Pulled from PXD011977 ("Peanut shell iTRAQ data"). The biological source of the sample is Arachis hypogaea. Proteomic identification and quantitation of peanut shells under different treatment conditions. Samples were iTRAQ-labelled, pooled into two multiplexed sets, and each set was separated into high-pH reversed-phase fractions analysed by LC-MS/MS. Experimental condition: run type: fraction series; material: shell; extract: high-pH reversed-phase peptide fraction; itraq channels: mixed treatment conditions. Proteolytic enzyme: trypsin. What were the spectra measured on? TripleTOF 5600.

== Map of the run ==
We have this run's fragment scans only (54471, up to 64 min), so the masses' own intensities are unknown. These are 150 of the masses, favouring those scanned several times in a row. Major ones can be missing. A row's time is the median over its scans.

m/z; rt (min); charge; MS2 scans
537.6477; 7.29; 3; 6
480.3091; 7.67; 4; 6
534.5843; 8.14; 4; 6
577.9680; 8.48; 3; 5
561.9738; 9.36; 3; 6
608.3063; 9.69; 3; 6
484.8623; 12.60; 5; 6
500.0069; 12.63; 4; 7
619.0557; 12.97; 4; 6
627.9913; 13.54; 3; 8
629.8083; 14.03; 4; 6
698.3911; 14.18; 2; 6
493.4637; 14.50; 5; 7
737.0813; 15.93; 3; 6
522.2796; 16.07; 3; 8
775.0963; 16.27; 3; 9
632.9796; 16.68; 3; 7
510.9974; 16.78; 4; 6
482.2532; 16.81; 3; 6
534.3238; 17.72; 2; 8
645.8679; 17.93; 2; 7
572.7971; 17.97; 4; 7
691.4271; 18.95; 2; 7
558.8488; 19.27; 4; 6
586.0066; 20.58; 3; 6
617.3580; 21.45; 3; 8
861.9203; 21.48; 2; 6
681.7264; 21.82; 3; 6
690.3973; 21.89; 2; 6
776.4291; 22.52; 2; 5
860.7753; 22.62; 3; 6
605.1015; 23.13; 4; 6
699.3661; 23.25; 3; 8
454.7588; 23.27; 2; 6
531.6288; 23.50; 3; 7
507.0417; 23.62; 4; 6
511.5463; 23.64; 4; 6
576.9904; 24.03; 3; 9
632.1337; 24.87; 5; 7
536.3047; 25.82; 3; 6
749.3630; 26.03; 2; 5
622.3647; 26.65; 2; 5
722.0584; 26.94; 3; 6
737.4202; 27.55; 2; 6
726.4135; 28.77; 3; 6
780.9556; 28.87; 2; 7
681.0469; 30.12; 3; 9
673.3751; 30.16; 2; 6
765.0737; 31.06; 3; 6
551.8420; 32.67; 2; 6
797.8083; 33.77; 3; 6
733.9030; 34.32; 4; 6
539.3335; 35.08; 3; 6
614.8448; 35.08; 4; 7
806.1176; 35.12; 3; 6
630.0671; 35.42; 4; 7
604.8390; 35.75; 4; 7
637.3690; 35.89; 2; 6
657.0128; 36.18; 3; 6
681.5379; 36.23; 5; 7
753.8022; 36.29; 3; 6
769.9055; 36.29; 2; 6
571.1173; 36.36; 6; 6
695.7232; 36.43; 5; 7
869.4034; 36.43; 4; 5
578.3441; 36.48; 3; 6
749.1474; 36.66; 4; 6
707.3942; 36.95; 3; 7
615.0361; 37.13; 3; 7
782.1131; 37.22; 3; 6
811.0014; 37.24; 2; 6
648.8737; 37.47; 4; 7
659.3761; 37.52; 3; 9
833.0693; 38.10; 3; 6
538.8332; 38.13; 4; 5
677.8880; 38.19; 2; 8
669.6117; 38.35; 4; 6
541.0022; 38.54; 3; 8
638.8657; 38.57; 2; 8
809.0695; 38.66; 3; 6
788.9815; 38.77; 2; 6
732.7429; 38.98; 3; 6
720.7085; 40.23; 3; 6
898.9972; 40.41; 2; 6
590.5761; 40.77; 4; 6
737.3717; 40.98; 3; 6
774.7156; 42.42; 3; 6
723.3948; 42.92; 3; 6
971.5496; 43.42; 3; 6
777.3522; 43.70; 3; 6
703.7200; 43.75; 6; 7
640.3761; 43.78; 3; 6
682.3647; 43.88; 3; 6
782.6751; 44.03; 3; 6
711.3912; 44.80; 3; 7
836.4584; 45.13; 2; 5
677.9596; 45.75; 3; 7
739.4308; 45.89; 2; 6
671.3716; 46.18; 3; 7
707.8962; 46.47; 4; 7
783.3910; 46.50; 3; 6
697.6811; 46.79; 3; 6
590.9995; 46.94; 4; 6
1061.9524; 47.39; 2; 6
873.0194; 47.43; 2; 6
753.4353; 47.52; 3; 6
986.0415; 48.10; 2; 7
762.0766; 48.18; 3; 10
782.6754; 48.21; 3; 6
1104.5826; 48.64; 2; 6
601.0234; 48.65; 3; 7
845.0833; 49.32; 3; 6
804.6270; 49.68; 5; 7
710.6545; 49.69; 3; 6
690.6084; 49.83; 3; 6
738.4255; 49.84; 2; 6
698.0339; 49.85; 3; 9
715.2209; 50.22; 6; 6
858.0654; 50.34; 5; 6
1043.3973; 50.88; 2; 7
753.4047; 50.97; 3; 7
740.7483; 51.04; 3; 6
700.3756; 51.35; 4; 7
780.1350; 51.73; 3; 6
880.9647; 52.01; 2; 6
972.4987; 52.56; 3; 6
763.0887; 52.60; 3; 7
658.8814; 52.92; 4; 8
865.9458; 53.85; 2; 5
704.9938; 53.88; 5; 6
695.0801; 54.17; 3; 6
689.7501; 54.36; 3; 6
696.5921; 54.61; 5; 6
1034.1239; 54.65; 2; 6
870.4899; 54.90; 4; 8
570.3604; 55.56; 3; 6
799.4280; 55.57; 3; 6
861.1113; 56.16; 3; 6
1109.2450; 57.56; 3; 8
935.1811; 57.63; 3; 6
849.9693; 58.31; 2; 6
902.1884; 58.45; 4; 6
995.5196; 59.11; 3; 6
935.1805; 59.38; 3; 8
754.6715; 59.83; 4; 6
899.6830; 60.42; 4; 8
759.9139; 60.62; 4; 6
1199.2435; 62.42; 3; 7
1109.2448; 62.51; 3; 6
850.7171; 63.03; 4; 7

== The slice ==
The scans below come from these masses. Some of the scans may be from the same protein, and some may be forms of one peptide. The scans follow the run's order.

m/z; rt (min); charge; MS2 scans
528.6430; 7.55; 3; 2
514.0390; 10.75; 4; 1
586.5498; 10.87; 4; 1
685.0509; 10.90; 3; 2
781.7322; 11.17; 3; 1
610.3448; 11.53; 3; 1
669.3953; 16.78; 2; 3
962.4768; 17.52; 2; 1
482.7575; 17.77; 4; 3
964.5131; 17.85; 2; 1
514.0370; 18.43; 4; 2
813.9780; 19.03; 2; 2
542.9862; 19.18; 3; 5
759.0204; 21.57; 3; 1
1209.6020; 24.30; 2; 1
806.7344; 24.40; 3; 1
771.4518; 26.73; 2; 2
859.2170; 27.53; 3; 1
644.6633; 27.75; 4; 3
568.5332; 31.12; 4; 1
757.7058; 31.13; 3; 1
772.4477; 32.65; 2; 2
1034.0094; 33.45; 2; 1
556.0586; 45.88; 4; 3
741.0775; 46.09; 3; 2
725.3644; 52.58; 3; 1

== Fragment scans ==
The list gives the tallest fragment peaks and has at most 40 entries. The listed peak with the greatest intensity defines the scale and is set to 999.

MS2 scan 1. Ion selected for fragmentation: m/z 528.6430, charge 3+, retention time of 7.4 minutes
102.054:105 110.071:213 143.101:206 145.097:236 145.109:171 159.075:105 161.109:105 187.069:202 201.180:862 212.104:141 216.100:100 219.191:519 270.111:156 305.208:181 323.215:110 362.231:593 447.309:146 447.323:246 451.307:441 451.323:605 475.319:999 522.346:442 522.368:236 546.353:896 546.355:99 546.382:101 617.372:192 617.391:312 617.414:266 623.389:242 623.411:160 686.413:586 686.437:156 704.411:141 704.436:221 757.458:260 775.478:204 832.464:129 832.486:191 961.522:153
Peak annotations: 475.319 -> b2, 451.323 -> y1, 362.231 -> b1, 686.413 -> b5-H2O, 522.346 -> y2, 617.391 -> b4, 757.458 -> b6-H2O, 447.323 -> a2, 704.436 -> b5, 832.486 -> b7, 623.411 -> y3, 961.522 -> b8, 102.054 -> immonium E, 159.075 -> internal-AS, 216.100 -> internal-SAG, 546.355 -> b3
Best candidate: [iTRAQ8plex]-GLAASAGETAK[iTRAQ8plex], 99%
Source protein: Seed biotin-containing protein SBP65 (Ahy_A08g039893, A0A445BXM6)

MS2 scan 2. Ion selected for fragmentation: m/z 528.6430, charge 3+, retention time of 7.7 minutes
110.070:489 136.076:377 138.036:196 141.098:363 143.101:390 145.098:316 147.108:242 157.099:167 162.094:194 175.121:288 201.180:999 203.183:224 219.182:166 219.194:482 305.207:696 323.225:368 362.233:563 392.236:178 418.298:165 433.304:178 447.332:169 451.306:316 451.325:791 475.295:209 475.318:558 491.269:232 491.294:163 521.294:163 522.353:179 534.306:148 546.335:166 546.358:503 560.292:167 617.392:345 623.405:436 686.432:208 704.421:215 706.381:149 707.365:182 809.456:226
Same precursor as scan 1 and at about the same time. The peaks in common include that scan's b1, b2, b3, b4, b5, y1, y2 and y3.
Peak annotations: 451.325 -> y1, 362.233 -> b1, 475.318 -> b2, 546.358 -> b3, 623.405 -> y3, 617.392 -> b4, 809.456 -> y5, 704.421 -> b5, 522.353 -> y2, 433.304 -> y1-H2O, 447.332 -> a2
Best candidate: [iTRAQ8plex]-GLAASAGETAK[iTRAQ8plex], 99%
Source protein: Seed biotin-containing protein SBP65 (Ahy_A08g039893, A0A445BXM6)

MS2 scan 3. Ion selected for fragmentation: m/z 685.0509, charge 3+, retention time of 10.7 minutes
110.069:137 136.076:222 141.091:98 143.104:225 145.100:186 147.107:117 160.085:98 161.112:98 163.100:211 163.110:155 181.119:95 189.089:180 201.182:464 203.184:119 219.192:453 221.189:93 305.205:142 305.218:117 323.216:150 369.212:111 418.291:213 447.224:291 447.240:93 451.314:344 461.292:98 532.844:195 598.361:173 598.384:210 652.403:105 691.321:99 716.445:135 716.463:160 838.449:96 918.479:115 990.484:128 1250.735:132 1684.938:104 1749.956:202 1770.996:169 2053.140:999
Peak annotations: 2053.140 -> p, 447.224 -> y4, 418.291 -> b1, 532.844 -> b4^2, 1250.735 -> b6
Best candidate: [iTRAQ8plex]-LK[iTRAQ8plex]VDGEIAGN[Deamidated]SQGR, 25% / anything else, 75%
Source protein: AT3G52170-like helix-turn-helix domain-containing protein (Ahy_A09g042686, A0A445BGI3), if the peptide is right

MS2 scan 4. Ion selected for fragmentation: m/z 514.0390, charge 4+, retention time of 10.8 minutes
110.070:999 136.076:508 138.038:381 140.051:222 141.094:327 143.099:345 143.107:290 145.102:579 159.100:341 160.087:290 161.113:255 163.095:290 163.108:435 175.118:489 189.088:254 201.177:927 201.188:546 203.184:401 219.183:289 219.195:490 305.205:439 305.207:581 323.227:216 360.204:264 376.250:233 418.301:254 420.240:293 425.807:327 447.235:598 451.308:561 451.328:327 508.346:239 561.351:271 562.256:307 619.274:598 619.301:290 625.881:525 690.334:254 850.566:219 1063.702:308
Peak annotations: 447.235 -> y4, 619.274 -> y6, 625.881 -> b6^2, 175.118 -> y1, 425.807 -> b2^2, 562.256 -> y5, 561.351 -> b5^2, 360.204 -> y3, 418.301 -> b1
Best candidate: [iTRAQ8plex]-LK[iTRAQ8plex]VDGEIAGN[Deamidated]SQGR, 98%
Source protein: AT3G52170-like helix-turn-helix domain-containing protein (Ahy_A09g042686, A0A445BGI3)

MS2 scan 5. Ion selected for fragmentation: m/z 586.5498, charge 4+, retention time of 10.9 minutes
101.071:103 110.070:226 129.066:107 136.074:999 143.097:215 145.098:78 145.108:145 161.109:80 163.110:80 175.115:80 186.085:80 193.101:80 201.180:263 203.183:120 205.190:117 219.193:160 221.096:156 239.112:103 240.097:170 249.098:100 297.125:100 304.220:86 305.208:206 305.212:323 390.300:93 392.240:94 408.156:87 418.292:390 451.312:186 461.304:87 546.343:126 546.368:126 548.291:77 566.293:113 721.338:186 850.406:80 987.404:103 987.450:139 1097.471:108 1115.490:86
Peak annotations: 418.292 -> b1, 305.212 -> tag ion, 110.070 -> immonium H, 721.338 -> y7, 987.450 -> y9, 1097.471 -> y10-H2O, 101.071 -> immonium Q, 390.300 -> a1, 1115.490 -> y10
Best candidate: [iTRAQ8plex]-IQQGQQQIQHEGGEAMTR, 60% / anything else, 40%
Source protein: Seed biotin-containing protein SBP65 (Ahy_A08g039893, A0A445BXM6), if the peptide is right

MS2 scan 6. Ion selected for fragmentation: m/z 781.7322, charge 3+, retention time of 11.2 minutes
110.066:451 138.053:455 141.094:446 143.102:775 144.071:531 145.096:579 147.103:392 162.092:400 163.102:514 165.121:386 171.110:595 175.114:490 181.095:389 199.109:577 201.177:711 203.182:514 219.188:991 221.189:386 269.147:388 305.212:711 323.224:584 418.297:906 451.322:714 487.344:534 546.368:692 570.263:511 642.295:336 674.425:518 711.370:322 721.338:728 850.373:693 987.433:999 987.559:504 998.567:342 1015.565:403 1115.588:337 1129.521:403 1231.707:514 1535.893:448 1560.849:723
Peak annotations: 987.433 -> y9, 418.297 -> b1, 721.338 -> y7, 305.212 -> tag ion, 850.373 -> y8, 674.425 -> b3, 987.559 -> b6
Best candidate: [iTRAQ8plex]-IQQGQQQIQHEGGEAMTR, 90%
Source protein: Seed biotin-containing protein SBP65 (Ahy_A08g039893, A0A445BXM6)

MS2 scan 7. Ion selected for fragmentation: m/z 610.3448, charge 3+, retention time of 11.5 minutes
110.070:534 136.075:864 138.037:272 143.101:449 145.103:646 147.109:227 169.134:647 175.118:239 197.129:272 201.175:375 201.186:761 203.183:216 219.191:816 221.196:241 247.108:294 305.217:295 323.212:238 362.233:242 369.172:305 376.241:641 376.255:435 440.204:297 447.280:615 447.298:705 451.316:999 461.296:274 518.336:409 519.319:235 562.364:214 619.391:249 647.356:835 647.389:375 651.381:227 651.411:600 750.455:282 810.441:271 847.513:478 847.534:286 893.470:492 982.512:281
Peak annotations: 451.316 -> y1, 136.075 -> immonium Y, 647.356 -> b4, 447.280 -> b2, 651.411 -> y3, 893.470 -> b6-H2O, 847.513 -> y5, 376.255 -> b1, 750.455 -> y4, 982.512 -> b7, 810.441 -> b5
Best candidate: [iTRAQ8plex]-AAAEYTAPVAEK[iTRAQ8plex], 90%
Source protein: Seed biotin-containing protein SBP65 (Ahy_A08g039893, A0A445BXM6)

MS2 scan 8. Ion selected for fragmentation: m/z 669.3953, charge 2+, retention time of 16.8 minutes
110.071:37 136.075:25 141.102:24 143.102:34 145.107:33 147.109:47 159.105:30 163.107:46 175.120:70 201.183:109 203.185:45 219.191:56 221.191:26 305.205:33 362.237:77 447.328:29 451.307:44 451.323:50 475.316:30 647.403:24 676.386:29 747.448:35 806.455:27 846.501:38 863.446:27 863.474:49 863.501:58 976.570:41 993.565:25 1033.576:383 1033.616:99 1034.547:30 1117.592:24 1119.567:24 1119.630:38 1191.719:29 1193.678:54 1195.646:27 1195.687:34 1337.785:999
Peak annotations: 1337.785 -> p, 362.237 -> b1, 175.120 -> y1, 863.474 -> y9, 976.570 -> y10, 846.501 -> b7, 475.316 -> b2, 676.386 -> b5, 447.328 -> a2, 806.455 -> y8, 993.565 -> b8
Best candidate: [iTRAQ8plex]-GLGGSAVFVAR, 90%
Source protein: Coatomer subunit alpha (Ahy_A08g040049, A0A445BY27)

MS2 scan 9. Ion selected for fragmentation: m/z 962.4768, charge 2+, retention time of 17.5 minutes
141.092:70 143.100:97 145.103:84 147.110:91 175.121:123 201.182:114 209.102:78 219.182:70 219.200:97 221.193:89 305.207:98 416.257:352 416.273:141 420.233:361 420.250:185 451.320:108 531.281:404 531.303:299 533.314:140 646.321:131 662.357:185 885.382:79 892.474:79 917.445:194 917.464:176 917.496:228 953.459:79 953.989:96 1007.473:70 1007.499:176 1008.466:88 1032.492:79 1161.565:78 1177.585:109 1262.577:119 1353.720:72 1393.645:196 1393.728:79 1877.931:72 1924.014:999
Peak annotations: 531.281 -> y4, 420.233 -> b1, 416.257 -> y3, 1393.645 -> b10, 662.357 -> b3, 917.464 -> y8, 533.314 -> b2, 646.321 -> y5, 175.121 -> y1, 1262.577 -> y11, 1177.585 -> b8, 953.459 -> p-H2O^2, 892.474 -> b5, 1032.492 -> y9, 1007.473 -> b6
Best candidate: [iTRAQ8plex]-DLETEDGLTN[Deamidated]DQLR, 99%
Source protein: a variant or close relative of acetyl-CoA carboxytransferase (accA1, E6Y6R8)

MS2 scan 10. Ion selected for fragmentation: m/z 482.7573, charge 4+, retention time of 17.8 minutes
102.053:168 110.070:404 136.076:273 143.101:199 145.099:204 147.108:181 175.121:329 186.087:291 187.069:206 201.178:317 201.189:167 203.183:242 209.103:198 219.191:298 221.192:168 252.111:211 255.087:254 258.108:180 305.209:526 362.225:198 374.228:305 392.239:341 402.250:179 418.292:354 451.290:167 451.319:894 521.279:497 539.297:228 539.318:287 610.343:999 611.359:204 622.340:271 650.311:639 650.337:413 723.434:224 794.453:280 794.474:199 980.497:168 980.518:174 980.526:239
Peak annotations: 610.343 -> y5, 521.279 -> b2, 650.337 -> b3, 110.070 -> immonium H, 392.239 -> b1, 175.121 -> y1, 794.453 -> y7, 622.340 -> a3, 980.526 -> y9, 539.297 -> y4, 723.434 -> y6, 258.108 -> internal-GEA, 402.250 -> y3, 102.053 -> immonium E
Best candidate: [iTRAQ8plex]-SEELGQGEAIAHNLR, 99%
Source protein: acetyl-CoA carboxytransferase (accA1, E6Y6R8)

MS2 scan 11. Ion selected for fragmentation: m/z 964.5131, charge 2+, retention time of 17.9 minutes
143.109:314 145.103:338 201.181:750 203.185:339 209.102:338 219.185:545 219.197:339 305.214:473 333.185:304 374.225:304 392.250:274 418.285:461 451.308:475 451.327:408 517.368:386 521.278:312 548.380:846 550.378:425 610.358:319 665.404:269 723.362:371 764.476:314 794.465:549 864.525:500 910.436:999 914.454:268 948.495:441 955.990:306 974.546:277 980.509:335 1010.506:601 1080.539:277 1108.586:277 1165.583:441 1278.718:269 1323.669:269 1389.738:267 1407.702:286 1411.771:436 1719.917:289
Same neutral mass as scan 10, in a different charge state and at about the same time. The peaks in common include that scan's b2, y7 and y9.
Peak annotations: 794.465 -> y7, 305.214 -> tag ion, 948.495 -> b6, 980.509 -> y9, 521.278 -> b2, 955.990 -> p-NH3^2, 1108.586 -> y10, 392.250 -> b1, 1389.738 -> b11
Best candidate: [iTRAQ8plex]-SEELGQGEAIAHNLR, 90%
Source protein: acetyl-CoA carboxytransferase (accA1, E6Y6R8)

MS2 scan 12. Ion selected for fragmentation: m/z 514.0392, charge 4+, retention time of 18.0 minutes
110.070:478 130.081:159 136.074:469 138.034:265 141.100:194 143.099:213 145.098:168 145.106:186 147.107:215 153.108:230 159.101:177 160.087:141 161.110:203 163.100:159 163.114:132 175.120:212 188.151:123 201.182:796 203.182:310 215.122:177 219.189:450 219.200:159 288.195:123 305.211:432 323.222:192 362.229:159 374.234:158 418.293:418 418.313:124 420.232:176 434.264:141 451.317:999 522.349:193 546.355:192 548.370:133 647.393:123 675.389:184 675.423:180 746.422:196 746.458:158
Peak annotations: 451.317 -> y1, 305.211 -> tag ion, 418.293 -> b1, 746.422 -> b4, 522.349 -> y2, 546.355 -> b2, 675.389 -> b3, 647.393 -> a3
Best candidate: [iTRAQ8plex]-LQEAIGGGAETEAAK[iTRAQ8plex], 90%
Source protein: Seed biotin-containing protein SBP65 (Ahy_A08g039893, A0A445BXM6)

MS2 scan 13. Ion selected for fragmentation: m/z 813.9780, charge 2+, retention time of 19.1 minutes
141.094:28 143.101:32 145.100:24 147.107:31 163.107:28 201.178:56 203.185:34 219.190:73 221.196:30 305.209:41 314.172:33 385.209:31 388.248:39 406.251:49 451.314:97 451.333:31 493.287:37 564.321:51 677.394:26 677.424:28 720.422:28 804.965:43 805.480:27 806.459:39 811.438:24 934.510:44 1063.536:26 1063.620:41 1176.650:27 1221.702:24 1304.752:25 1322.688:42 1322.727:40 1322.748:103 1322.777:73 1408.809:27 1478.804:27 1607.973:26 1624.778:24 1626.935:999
Peak annotations: 1626.935 -> p, 451.314 -> y1, 564.321 -> b3, 406.251 -> b1, 934.510 -> b6, 804.965 -> p-H2O^2, 1063.620 -> y6, 305.209 -> tag ion, 806.459 -> b5, 493.287 -> b2, 677.424 -> b4, 1176.650 -> b8, 805.480 -> p-NH3^2, 1063.536 -> b7, 1221.702 -> y8
Best candidate: [iTRAQ8plex]-TSALEQELK[iTRAQ8plex], 99%
Source protein: acetyl-CoA carboxytransferase (accA1, E6Y6R8)

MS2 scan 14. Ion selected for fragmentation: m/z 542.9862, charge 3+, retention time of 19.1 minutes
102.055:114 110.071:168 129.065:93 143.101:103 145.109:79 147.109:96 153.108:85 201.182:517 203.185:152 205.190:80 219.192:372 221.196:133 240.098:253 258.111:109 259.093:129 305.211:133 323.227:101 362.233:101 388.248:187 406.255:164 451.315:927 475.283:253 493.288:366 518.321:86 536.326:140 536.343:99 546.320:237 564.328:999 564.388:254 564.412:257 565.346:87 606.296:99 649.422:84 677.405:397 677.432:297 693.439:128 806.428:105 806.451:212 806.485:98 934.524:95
Same neutral mass as scan 13, in a different charge state and at about the same time. Shared peaks include scan 13's b1, b2, b3, b5, b6 and y1.
Peak annotations: 564.328 -> b3, 451.315 -> y1, 677.405 -> b4, 493.288 -> b2, 564.412 -> y2, 475.283 -> b2-H2O, 546.320 -> b3-H2O, 806.451 -> b5, 406.255 -> b1, 305.211 -> tag ion, 693.439 -> y3, 102.055 -> immonium E, 536.343 -> a3, 934.524 -> b6
Best candidate: [iTRAQ8plex]-TSALEQELK[iTRAQ8plex], 99%
Source protein: acetyl-CoA carboxytransferase (accA1, E6Y6R8)

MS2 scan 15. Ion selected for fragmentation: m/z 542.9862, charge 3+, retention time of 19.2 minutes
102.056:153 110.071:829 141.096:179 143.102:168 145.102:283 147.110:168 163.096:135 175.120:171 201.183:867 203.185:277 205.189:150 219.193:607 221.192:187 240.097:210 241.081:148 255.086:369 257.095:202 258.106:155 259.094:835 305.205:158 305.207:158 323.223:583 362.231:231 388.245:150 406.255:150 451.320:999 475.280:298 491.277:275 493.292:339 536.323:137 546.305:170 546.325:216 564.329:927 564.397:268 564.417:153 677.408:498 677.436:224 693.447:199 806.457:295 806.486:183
The same precursor as scan 14 and at about the same time. Shared peaks include that scan's b1, b2, b3, b4, b5, y1 and y3.
Peak annotations: 451.320 -> y1, 564.329 -> b3, 677.408 -> b4, 493.292 -> b2, 475.280 -> b2-H2O, 806.457 -> b5, 564.397 -> y2, 546.325 -> b3-H2O, 693.447 -> y3, 102.056 -> immonium E, 406.255 -> b1
Best candidate: [iTRAQ8plex]-TSALEQELK[iTRAQ8plex], 99%
Source protein: acetyl-CoA carboxytransferase (accA1, E6Y6R8)

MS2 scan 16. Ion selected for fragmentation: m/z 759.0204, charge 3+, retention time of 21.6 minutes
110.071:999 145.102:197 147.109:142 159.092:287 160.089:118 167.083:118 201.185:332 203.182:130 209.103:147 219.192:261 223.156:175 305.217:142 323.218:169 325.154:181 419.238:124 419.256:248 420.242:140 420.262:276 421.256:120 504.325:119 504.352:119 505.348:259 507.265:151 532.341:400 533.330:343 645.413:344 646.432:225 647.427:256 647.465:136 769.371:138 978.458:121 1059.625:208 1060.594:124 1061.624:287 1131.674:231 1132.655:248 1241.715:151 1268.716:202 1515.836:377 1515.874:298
Peak annotations: 159.092 -> immonium W, 507.265 -> b2, 769.371 -> b4, 978.458 -> y10
Best candidate: [iTRAQ8plex]-SN[Deamidated]FDSWPSASATAGTEEGR, 50% / anything else, 50%
Source protein: HP domain-containing protein (Ahy_A03g015563, A0A445E0T2), if the peptide is right

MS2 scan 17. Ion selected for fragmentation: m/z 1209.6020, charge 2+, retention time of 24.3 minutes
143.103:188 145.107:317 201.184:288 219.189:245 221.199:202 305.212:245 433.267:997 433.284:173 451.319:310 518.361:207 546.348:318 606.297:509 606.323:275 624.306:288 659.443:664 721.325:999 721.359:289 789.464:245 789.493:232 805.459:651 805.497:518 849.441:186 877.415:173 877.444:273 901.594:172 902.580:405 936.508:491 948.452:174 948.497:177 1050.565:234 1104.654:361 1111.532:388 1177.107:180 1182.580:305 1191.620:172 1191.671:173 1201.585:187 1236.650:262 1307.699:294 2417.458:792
Peak annotations: 721.325 -> b4, 805.459 -> y4, 606.297 -> b3, 936.508 -> y5, 1111.532 -> b8, 451.319 -> y1, 1182.580 -> b9, 1236.650 -> y7, 305.212 -> tag ion, 1050.565 -> y6, 849.441 -> y12^2, 948.452 -> b7, 877.415 -> b6
Best candidate: [iTRAQ8plex]-EGDN[Deamidated]GVAYAWNMPEQK[iTRAQ8plex], 99%
Source protein: Phospholipase A-2-activating protein (Ahy_B03g068150, A0A445A8S8)

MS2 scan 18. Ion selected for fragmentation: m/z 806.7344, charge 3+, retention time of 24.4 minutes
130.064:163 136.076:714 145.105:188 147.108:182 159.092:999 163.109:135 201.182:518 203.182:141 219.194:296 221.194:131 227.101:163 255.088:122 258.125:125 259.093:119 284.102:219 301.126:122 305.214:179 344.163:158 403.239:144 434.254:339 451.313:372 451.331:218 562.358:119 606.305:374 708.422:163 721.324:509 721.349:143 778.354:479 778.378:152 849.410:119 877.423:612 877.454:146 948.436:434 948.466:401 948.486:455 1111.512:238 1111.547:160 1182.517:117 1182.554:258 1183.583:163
Same neutral mass as scan 17, in a different charge state and at about the same time. Shared peaks include scan 17's b3, b4, b6, b7, b8, b9 and y1.
Peak annotations: 159.092 -> immonium W, 136.076 -> immonium Y, 877.423 -> b6, 721.324 -> b4, 778.354 -> b5, 948.466 -> b7, 606.305 -> b3, 451.313 -> y1, 434.254 -> b1, 1182.554 -> b9, 1111.512 -> b8, 305.214 -> tag ion, 227.101 -> internal-PE, 708.422 -> y3, 403.239 -> y4^2, 258.125 -> internal-AW, 301.126 -> internal-WN, 562.358 -> y2-NH3
Best candidate: [iTRAQ8plex]-EGDN[Deamidated]GVAYAWNMPEQK[iTRAQ8plex], 99%
Source protein: Phospholipase A-2-activating protein (Ahy_B03g068150, A0A445A8S8)

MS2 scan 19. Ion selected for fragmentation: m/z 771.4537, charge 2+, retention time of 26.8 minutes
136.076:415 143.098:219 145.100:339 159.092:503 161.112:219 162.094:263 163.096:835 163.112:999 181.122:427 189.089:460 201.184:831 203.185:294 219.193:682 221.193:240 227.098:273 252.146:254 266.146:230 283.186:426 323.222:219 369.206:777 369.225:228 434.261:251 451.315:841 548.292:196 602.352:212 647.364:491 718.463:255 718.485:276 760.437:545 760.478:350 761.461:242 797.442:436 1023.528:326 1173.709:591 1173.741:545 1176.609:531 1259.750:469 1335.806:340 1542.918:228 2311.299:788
Peak annotations: 451.315 -> y1, 760.437 -> b4, 434.261 -> b1, 548.292 -> b2
Best candidate: [iTRAQ8plex]-ENLVTETK[iTRAQ8plex], 35% / anything else, 65%
Source protein: non-specific serine/threonine protein kinase (Ahy_B02g057670, A0A445ACJ6), if the peptide is right

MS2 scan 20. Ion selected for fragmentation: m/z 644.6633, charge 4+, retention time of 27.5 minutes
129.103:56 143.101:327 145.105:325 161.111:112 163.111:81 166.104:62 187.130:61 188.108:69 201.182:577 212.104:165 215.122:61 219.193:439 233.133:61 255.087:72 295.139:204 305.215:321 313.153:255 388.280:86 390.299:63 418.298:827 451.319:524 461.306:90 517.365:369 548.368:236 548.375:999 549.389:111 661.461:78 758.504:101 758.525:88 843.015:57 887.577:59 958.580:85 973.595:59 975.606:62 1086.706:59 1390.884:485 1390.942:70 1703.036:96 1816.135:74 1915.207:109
Peak annotations: 418.298 -> b1, 451.319 -> y1, 1390.884 -> b7, 517.365 -> b2, 305.215 -> tag ion, 313.153 -> internal-PNT, 548.368 -> y2, 295.139 -> internal-PNT-H2O, 1915.207 -> b12, 758.504 -> b4, 1703.036 -> b10, 958.580 -> b6, 661.461 -> y3, 1816.135 -> b11, 390.299 -> a1, 843.015 -> b10-H2O^2
Best candidate: [iTRAQ8plex]-IVQIEAK[iTRAQ8plex]PNTLVLPK[iTRAQ8plex], 99%
Source protein: Allergen Ara h 1, clone P41B (P43238)

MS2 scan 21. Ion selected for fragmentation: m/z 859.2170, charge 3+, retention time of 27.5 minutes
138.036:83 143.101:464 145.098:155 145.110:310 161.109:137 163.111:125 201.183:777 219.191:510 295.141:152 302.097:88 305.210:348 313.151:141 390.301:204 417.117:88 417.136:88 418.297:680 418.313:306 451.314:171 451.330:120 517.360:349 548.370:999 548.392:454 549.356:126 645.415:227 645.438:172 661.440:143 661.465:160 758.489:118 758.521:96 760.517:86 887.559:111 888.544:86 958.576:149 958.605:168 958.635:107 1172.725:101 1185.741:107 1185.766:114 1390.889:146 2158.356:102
Same neutral mass as scan 20, at another charge and at about the same time. Recurring here: scan 20's b1, b2, b4, b6, b7, y1, y2 and y3.
Peak annotations: 548.370 -> y2, 418.297 -> b1, 517.360 -> b2, 305.210 -> tag ion, 645.415 -> b3, 390.301 -> a1, 451.314 -> y1, 661.465 -> y3, 295.141 -> internal-PNT-H2O, 958.576 -> b6, 1390.889 -> b7, 313.151 -> internal-PNT, 887.559 -> b5, 1185.741 -> y8, 2158.356 -> y14, 758.521 -> b4, 760.517 -> y4
Best candidate: [iTRAQ8plex]-IVQIEAK[iTRAQ8plex]PNTLVLPK[iTRAQ8plex], 99%
Source protein: Allergen Ara h 1, clone P41B (P43238)

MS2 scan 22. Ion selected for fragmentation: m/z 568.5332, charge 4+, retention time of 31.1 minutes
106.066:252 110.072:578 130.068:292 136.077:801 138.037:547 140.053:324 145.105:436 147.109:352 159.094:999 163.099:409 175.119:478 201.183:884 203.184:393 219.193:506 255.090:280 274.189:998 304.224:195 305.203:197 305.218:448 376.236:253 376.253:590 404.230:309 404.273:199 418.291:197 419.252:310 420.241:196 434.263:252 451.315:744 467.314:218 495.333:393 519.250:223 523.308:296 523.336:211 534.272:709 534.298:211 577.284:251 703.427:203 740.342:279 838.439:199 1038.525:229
Peak annotations: 274.189 -> y2, 136.077 -> immonium Y, 534.272 -> b2, 110.072 -> immonium H, 175.119 -> y1, 419.252 -> b1, 740.342 -> y6, 577.284 -> y5
Best candidate: [iTRAQ8plex]-NDVMGQFHNALYMGDVR, 90%
Source protein: Coatomer subunit alpha (Ahy_A08g040049, A0A445BY27)

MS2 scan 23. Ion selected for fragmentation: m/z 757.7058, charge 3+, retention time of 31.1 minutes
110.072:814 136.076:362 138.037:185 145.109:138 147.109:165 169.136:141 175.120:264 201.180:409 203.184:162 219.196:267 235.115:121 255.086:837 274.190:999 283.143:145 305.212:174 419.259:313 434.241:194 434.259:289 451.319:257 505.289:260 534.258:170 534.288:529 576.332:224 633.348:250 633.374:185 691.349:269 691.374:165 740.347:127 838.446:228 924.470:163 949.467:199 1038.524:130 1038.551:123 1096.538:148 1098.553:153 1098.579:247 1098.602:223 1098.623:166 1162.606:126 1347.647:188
The same neutral mass as scan 22, in a different charge state and at about the same time. Shared peaks include scan 22's b1, y1, y2 and y6.
Peak annotations: 274.190 -> y2, 110.072 -> immonium H, 534.288 -> b2, 136.076 -> immonium Y, 419.259 -> b1, 175.120 -> y1, 633.348 -> b3, 949.467 -> b6, 1347.647 -> b9, 924.470 -> y8, 1096.538 -> b7, 1038.524 -> y9, 740.347 -> y6
Best candidate: [iTRAQ8plex]-NDVMGQFHNALYMGDVR, 99%
Source protein: Coatomer subunit alpha (Ahy_A08g040049, A0A445BY27)

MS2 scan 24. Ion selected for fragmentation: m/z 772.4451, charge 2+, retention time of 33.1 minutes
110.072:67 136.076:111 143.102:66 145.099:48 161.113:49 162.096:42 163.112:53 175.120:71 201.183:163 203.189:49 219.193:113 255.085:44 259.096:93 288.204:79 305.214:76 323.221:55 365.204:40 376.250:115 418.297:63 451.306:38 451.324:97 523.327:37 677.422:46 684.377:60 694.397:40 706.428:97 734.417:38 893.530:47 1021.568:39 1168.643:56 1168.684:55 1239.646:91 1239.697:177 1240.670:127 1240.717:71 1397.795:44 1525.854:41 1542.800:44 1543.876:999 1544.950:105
Peak annotations: 1543.876 -> p, 376.250 -> b1, 136.076 -> immonium Y, 305.214 -> tag ion, 175.120 -> y1, 1240.717 -> b8, 1168.643 -> y9, 1021.568 -> y8, 734.417 -> b4-H2O, 523.327 -> b2
Best candidate: [iTRAQ8plex]-AFQTVIYLER, 90%
Source protein: PARP-type domain-containing protein (Ahy_B03g066296, A0A445A3N7)

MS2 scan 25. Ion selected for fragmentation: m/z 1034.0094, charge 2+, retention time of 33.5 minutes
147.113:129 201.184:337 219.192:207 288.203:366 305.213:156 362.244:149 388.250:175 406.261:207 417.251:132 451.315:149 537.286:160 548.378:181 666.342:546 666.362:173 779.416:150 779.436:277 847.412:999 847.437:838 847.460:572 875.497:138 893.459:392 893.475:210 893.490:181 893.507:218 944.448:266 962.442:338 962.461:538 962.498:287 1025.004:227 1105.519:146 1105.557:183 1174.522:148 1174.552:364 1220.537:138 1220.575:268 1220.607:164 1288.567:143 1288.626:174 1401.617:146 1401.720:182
Peak annotations: 847.437 -> y7, 666.342 -> b3, 962.461 -> y8, 288.203 -> y2, 1174.552 -> y10, 779.436 -> b4, 1220.575 -> b8, 944.448 -> y8-H2O, 1025.004 -> p-H2O^2, 893.475 -> b5, 406.261 -> b1, 1105.557 -> b7, 305.213 -> tag ion, 1288.567 -> y11, 417.251 -> y3
Best candidate: [iTRAQ8plex]-TMEINPDN[Deamidated]GIMEELR, 99%
Source protein: Heat shock protein (DS421_19g675950, A0A6B9VEY1)

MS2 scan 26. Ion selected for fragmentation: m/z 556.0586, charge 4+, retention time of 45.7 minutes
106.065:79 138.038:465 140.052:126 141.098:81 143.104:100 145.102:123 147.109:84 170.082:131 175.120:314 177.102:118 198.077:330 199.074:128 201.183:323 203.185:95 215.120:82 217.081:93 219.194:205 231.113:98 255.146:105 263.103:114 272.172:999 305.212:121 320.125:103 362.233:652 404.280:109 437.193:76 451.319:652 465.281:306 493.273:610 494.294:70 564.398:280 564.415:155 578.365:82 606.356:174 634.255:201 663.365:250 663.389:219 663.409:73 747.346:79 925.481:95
Peak annotations: 362.233 -> b1, 451.319 -> y1, 493.273 -> b2, 465.281 -> a2, 564.398 -> y2, 663.389 -> b4, 606.356 -> b3, 305.212 -> tag ion, 320.125 -> internal-GFD, 925.481 -> b6, 578.365 -> a3
Best candidate: [iTRAQ8plex]-GMLGFDTAQFDGILK[iTRAQ8plex], 99%
Source protein: Phospholipase A-2-activating protein (Ahy_B03g068150, A0A445A8S8)

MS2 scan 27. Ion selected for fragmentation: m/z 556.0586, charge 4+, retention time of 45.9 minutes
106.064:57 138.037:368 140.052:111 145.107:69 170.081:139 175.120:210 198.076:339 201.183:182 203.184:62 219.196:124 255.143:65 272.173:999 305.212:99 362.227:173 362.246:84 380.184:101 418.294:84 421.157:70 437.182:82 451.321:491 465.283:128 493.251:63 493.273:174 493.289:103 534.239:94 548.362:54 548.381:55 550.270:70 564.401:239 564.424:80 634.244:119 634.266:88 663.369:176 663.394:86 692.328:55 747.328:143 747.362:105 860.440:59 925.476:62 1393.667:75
Same precursor as scan 26 and at about the same time. Recurring here: scan 26's b1, b2, b6, y1 and y2.
Peak annotations: 451.321 -> y1, 564.401 -> y2, 663.369 -> b4, 493.273 -> b2, 362.227 -> b1, 465.283 -> a2, 305.212 -> tag ion, 925.476 -> b6
Best candidate: [iTRAQ8plex]-GMLGFDTAQFDGILK[iTRAQ8plex], 90%
Source protein: Phospholipase A-2-activating protein (Ahy_B03g068150, A0A445A8S8)

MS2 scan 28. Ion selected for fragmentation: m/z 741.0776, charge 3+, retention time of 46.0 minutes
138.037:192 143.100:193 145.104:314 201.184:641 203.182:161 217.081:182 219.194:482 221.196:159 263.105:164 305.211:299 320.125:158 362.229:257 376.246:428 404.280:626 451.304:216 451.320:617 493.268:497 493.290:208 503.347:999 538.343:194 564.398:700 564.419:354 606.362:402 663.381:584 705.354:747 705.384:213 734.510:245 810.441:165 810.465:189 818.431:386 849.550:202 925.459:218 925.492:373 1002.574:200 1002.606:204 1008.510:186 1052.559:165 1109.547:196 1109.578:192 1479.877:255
Same neutral mass as scan 26, at another charge and at about the same time. Recurring here: that scan's b1, b2, b3, b4, y1 and y2.
Peak annotations: 564.398 -> y2, 451.320 -> y1, 663.381 -> b4, 493.268 -> b2, 606.362 -> b3, 305.211 -> tag ion, 362.229 -> b1, 734.510 -> y4, 925.459 -> b6, 849.550 -> y5, 1008.510 -> b7-H2O, 810.441 -> b5, 320.125 -> internal-GFD
Best candidate: [iTRAQ8plex]-GMLGFDTAQFDGILK[iTRAQ8plex], 99%
Source protein: Phospholipase A-2-activating protein (Ahy_B03g068150, A0A445A8S8)

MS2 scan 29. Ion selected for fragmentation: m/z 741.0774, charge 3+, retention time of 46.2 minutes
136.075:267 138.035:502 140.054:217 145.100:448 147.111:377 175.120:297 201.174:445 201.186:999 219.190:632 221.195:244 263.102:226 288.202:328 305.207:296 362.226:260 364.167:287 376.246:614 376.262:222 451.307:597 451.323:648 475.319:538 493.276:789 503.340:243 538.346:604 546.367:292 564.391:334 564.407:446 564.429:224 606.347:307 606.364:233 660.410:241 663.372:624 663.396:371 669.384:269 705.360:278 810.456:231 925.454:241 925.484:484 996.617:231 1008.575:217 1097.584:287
Same precursor as scan 28 and at about the same time. The peaks in common include that scan's b2, b3, b5, y1 and y2.
Peak annotations: 493.276 -> b2, 451.323 -> y1, 925.484 -> b6, 564.407 -> y2, 606.364 -> b3, 810.456 -> b5, 996.617 -> y6
Best candidate: [iTRAQ8plex]-GMLGFDTAQFDGILK[iTRAQ8plex], 99%
Source protein: Phospholipase A-2-activating protein (Ahy_B03g068150, A0A445A8S8)

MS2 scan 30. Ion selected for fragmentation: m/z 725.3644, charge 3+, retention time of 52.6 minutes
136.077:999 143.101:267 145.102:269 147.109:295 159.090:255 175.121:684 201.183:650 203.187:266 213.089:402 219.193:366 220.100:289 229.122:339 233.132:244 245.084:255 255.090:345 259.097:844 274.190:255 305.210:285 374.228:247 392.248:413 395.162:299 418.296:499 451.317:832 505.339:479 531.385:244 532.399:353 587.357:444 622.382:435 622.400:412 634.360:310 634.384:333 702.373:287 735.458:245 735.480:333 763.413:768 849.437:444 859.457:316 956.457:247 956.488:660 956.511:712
Peak annotations: none
Best candidate: none found

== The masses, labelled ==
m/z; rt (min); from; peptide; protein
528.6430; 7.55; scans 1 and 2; [iTRAQ8plex]-GLAASAGETAK[iTRAQ8plex]; Seed biotin-containing protein SBP65 (A0A445BXM6)
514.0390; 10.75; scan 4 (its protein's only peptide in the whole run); [iTRAQ8plex]-LK[iTRAQ8plex]VDGEIAGN[Deamidated]SQGR; AT3G52170-like helix-turn-helix domain-containing protein (A0A445BGI3) (rests on one peptide)
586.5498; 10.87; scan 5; [iTRAQ8plex]-IQQGQQQIQHEGGEAMTR (uncertain); Seed biotin-containing protein SBP65 (A0A445BXM6), if the peptide is right
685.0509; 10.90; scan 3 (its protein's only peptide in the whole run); [iTRAQ8plex]-LK[iTRAQ8plex]VDGEIAGN[Deamidated]SQGR (only a guess); AT3G52170-like helix-turn-helix domain-containing protein (A0A445BGI3), if the peptide is right (rests on one peptide)
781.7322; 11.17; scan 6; [iTRAQ8plex]-IQQGQQQIQHEGGEAMTR; Seed biotin-containing protein SBP65 (A0A445BXM6)
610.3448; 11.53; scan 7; [iTRAQ8plex]-AAAEYTAPVAEK[iTRAQ8plex]; Seed biotin-containing protein SBP65 (A0A445BXM6)
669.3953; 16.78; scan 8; [iTRAQ8plex]-GLGGSAVFVAR; Coatomer subunit alpha (A0A445BY27)
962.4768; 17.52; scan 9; [iTRAQ8plex]-DLETEDGLTN[Deamidated]DQLR; a variant or close relative of accA1
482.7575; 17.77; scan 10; [iTRAQ8plex]-SEELGQGEAIAHNLR; accA1
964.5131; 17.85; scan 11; [iTRAQ8plex]-SEELGQGEAIAHNLR; accA1
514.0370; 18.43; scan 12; [iTRAQ8plex]-LQEAIGGGAETEAAK[iTRAQ8plex]; Seed biotin-containing protein SBP65 (A0A445BXM6)
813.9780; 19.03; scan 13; [iTRAQ8plex]-TSALEQELK[iTRAQ8plex]; accA1
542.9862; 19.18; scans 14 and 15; [iTRAQ8plex]-TSALEQELK[iTRAQ8plex]; accA1
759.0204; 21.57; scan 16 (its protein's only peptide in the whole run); [iTRAQ8plex]-SN[Deamidated]FDSWPSASATAGTEEGR (only a guess); HP domain-containing protein (A0A445E0T2), if the peptide is right (rests on one peptide)
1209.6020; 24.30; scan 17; [iTRAQ8plex]-EGDN[Deamidated]GVAYAWNMPEQK[iTRAQ8plex]; Phospholipase A-2-activating protein (A0A445A8S8)
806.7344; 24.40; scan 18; [iTRAQ8plex]-EGDN[Deamidated]GVAYAWNMPEQK[iTRAQ8plex]; Phospholipase A-2-activating protein (A0A445A8S8)
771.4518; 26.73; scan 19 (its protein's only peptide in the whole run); [iTRAQ8plex]-ENLVTETK[iTRAQ8plex] (only a guess); non-specific serine/threonine protein kinase (A0A445ACJ6), if the peptide is right (rests on one peptide)
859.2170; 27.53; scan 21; [iTRAQ8plex]-IVQIEAK[iTRAQ8plex]PNTLVLPK[iTRAQ8plex]; Allergen Ara h 1, clone P41B (P43238)
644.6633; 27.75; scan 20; [iTRAQ8plex]-IVQIEAK[iTRAQ8plex]PNTLVLPK[iTRAQ8plex]; Allergen Ara h 1, clone P41B (P43238)
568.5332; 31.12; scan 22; [iTRAQ8plex]-NDVMGQFHNALYMGDVR; Coatomer subunit alpha (A0A445BY27)
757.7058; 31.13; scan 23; [iTRAQ8plex]-NDVMGQFHNALYMGDVR; Coatomer subunit alpha (A0A445BY27)
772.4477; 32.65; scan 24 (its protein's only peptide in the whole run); [iTRAQ8plex]-AFQTVIYLER; PARP-type domain-containing protein (A0A445A3N7) (rests on one peptide)
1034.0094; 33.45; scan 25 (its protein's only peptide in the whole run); [iTRAQ8plex]-TMEINPDN[Deamidated]GIMEELR; Heat shock protein (A0A6B9VEY1) (rests on one peptide)
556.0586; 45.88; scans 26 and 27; [iTRAQ8plex]-GMLGFDTAQFDGILK[iTRAQ8plex]; Phospholipase A-2-activating protein (A0A445A8S8)
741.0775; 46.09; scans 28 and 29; [iTRAQ8plex]-GMLGFDTAQFDGILK[iTRAQ8plex]; Phospholipase A-2-activating protein (A0A445A8S8)
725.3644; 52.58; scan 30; unknown; -

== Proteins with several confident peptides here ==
- Scans 1, 2, 6, 7 and 12: 4 peptides of Seed biotin-containing protein SBP65 (Ahy_A08g039893, A0A445BXM6). These scans cover residues 144-158, 229-240, 328-338 and 416-433 of its 535 residues. Scan 5 may belong here too.
- Scans 8, 22 and 23: 2 peptides of Coatomer subunit alpha (Ahy_A08g040049, A0A445BY27). These scans cover residues 414-424 and 730-746 of its 1219 residues.
- Scans 9, 10, 11, 13, 14 and 15: 3 peptides of acetyl-CoA carboxytransferase (accA1, E6Y6R8) or of its close relatives.
- Scans 17, 18, 26, 27, 28 and 29: 2 peptides of Phospholipase A-2-activating protein (Ahy_B03g068150, A0A445A8S8). These scans cover residues 410-425 and 577-591 of its 846 residues.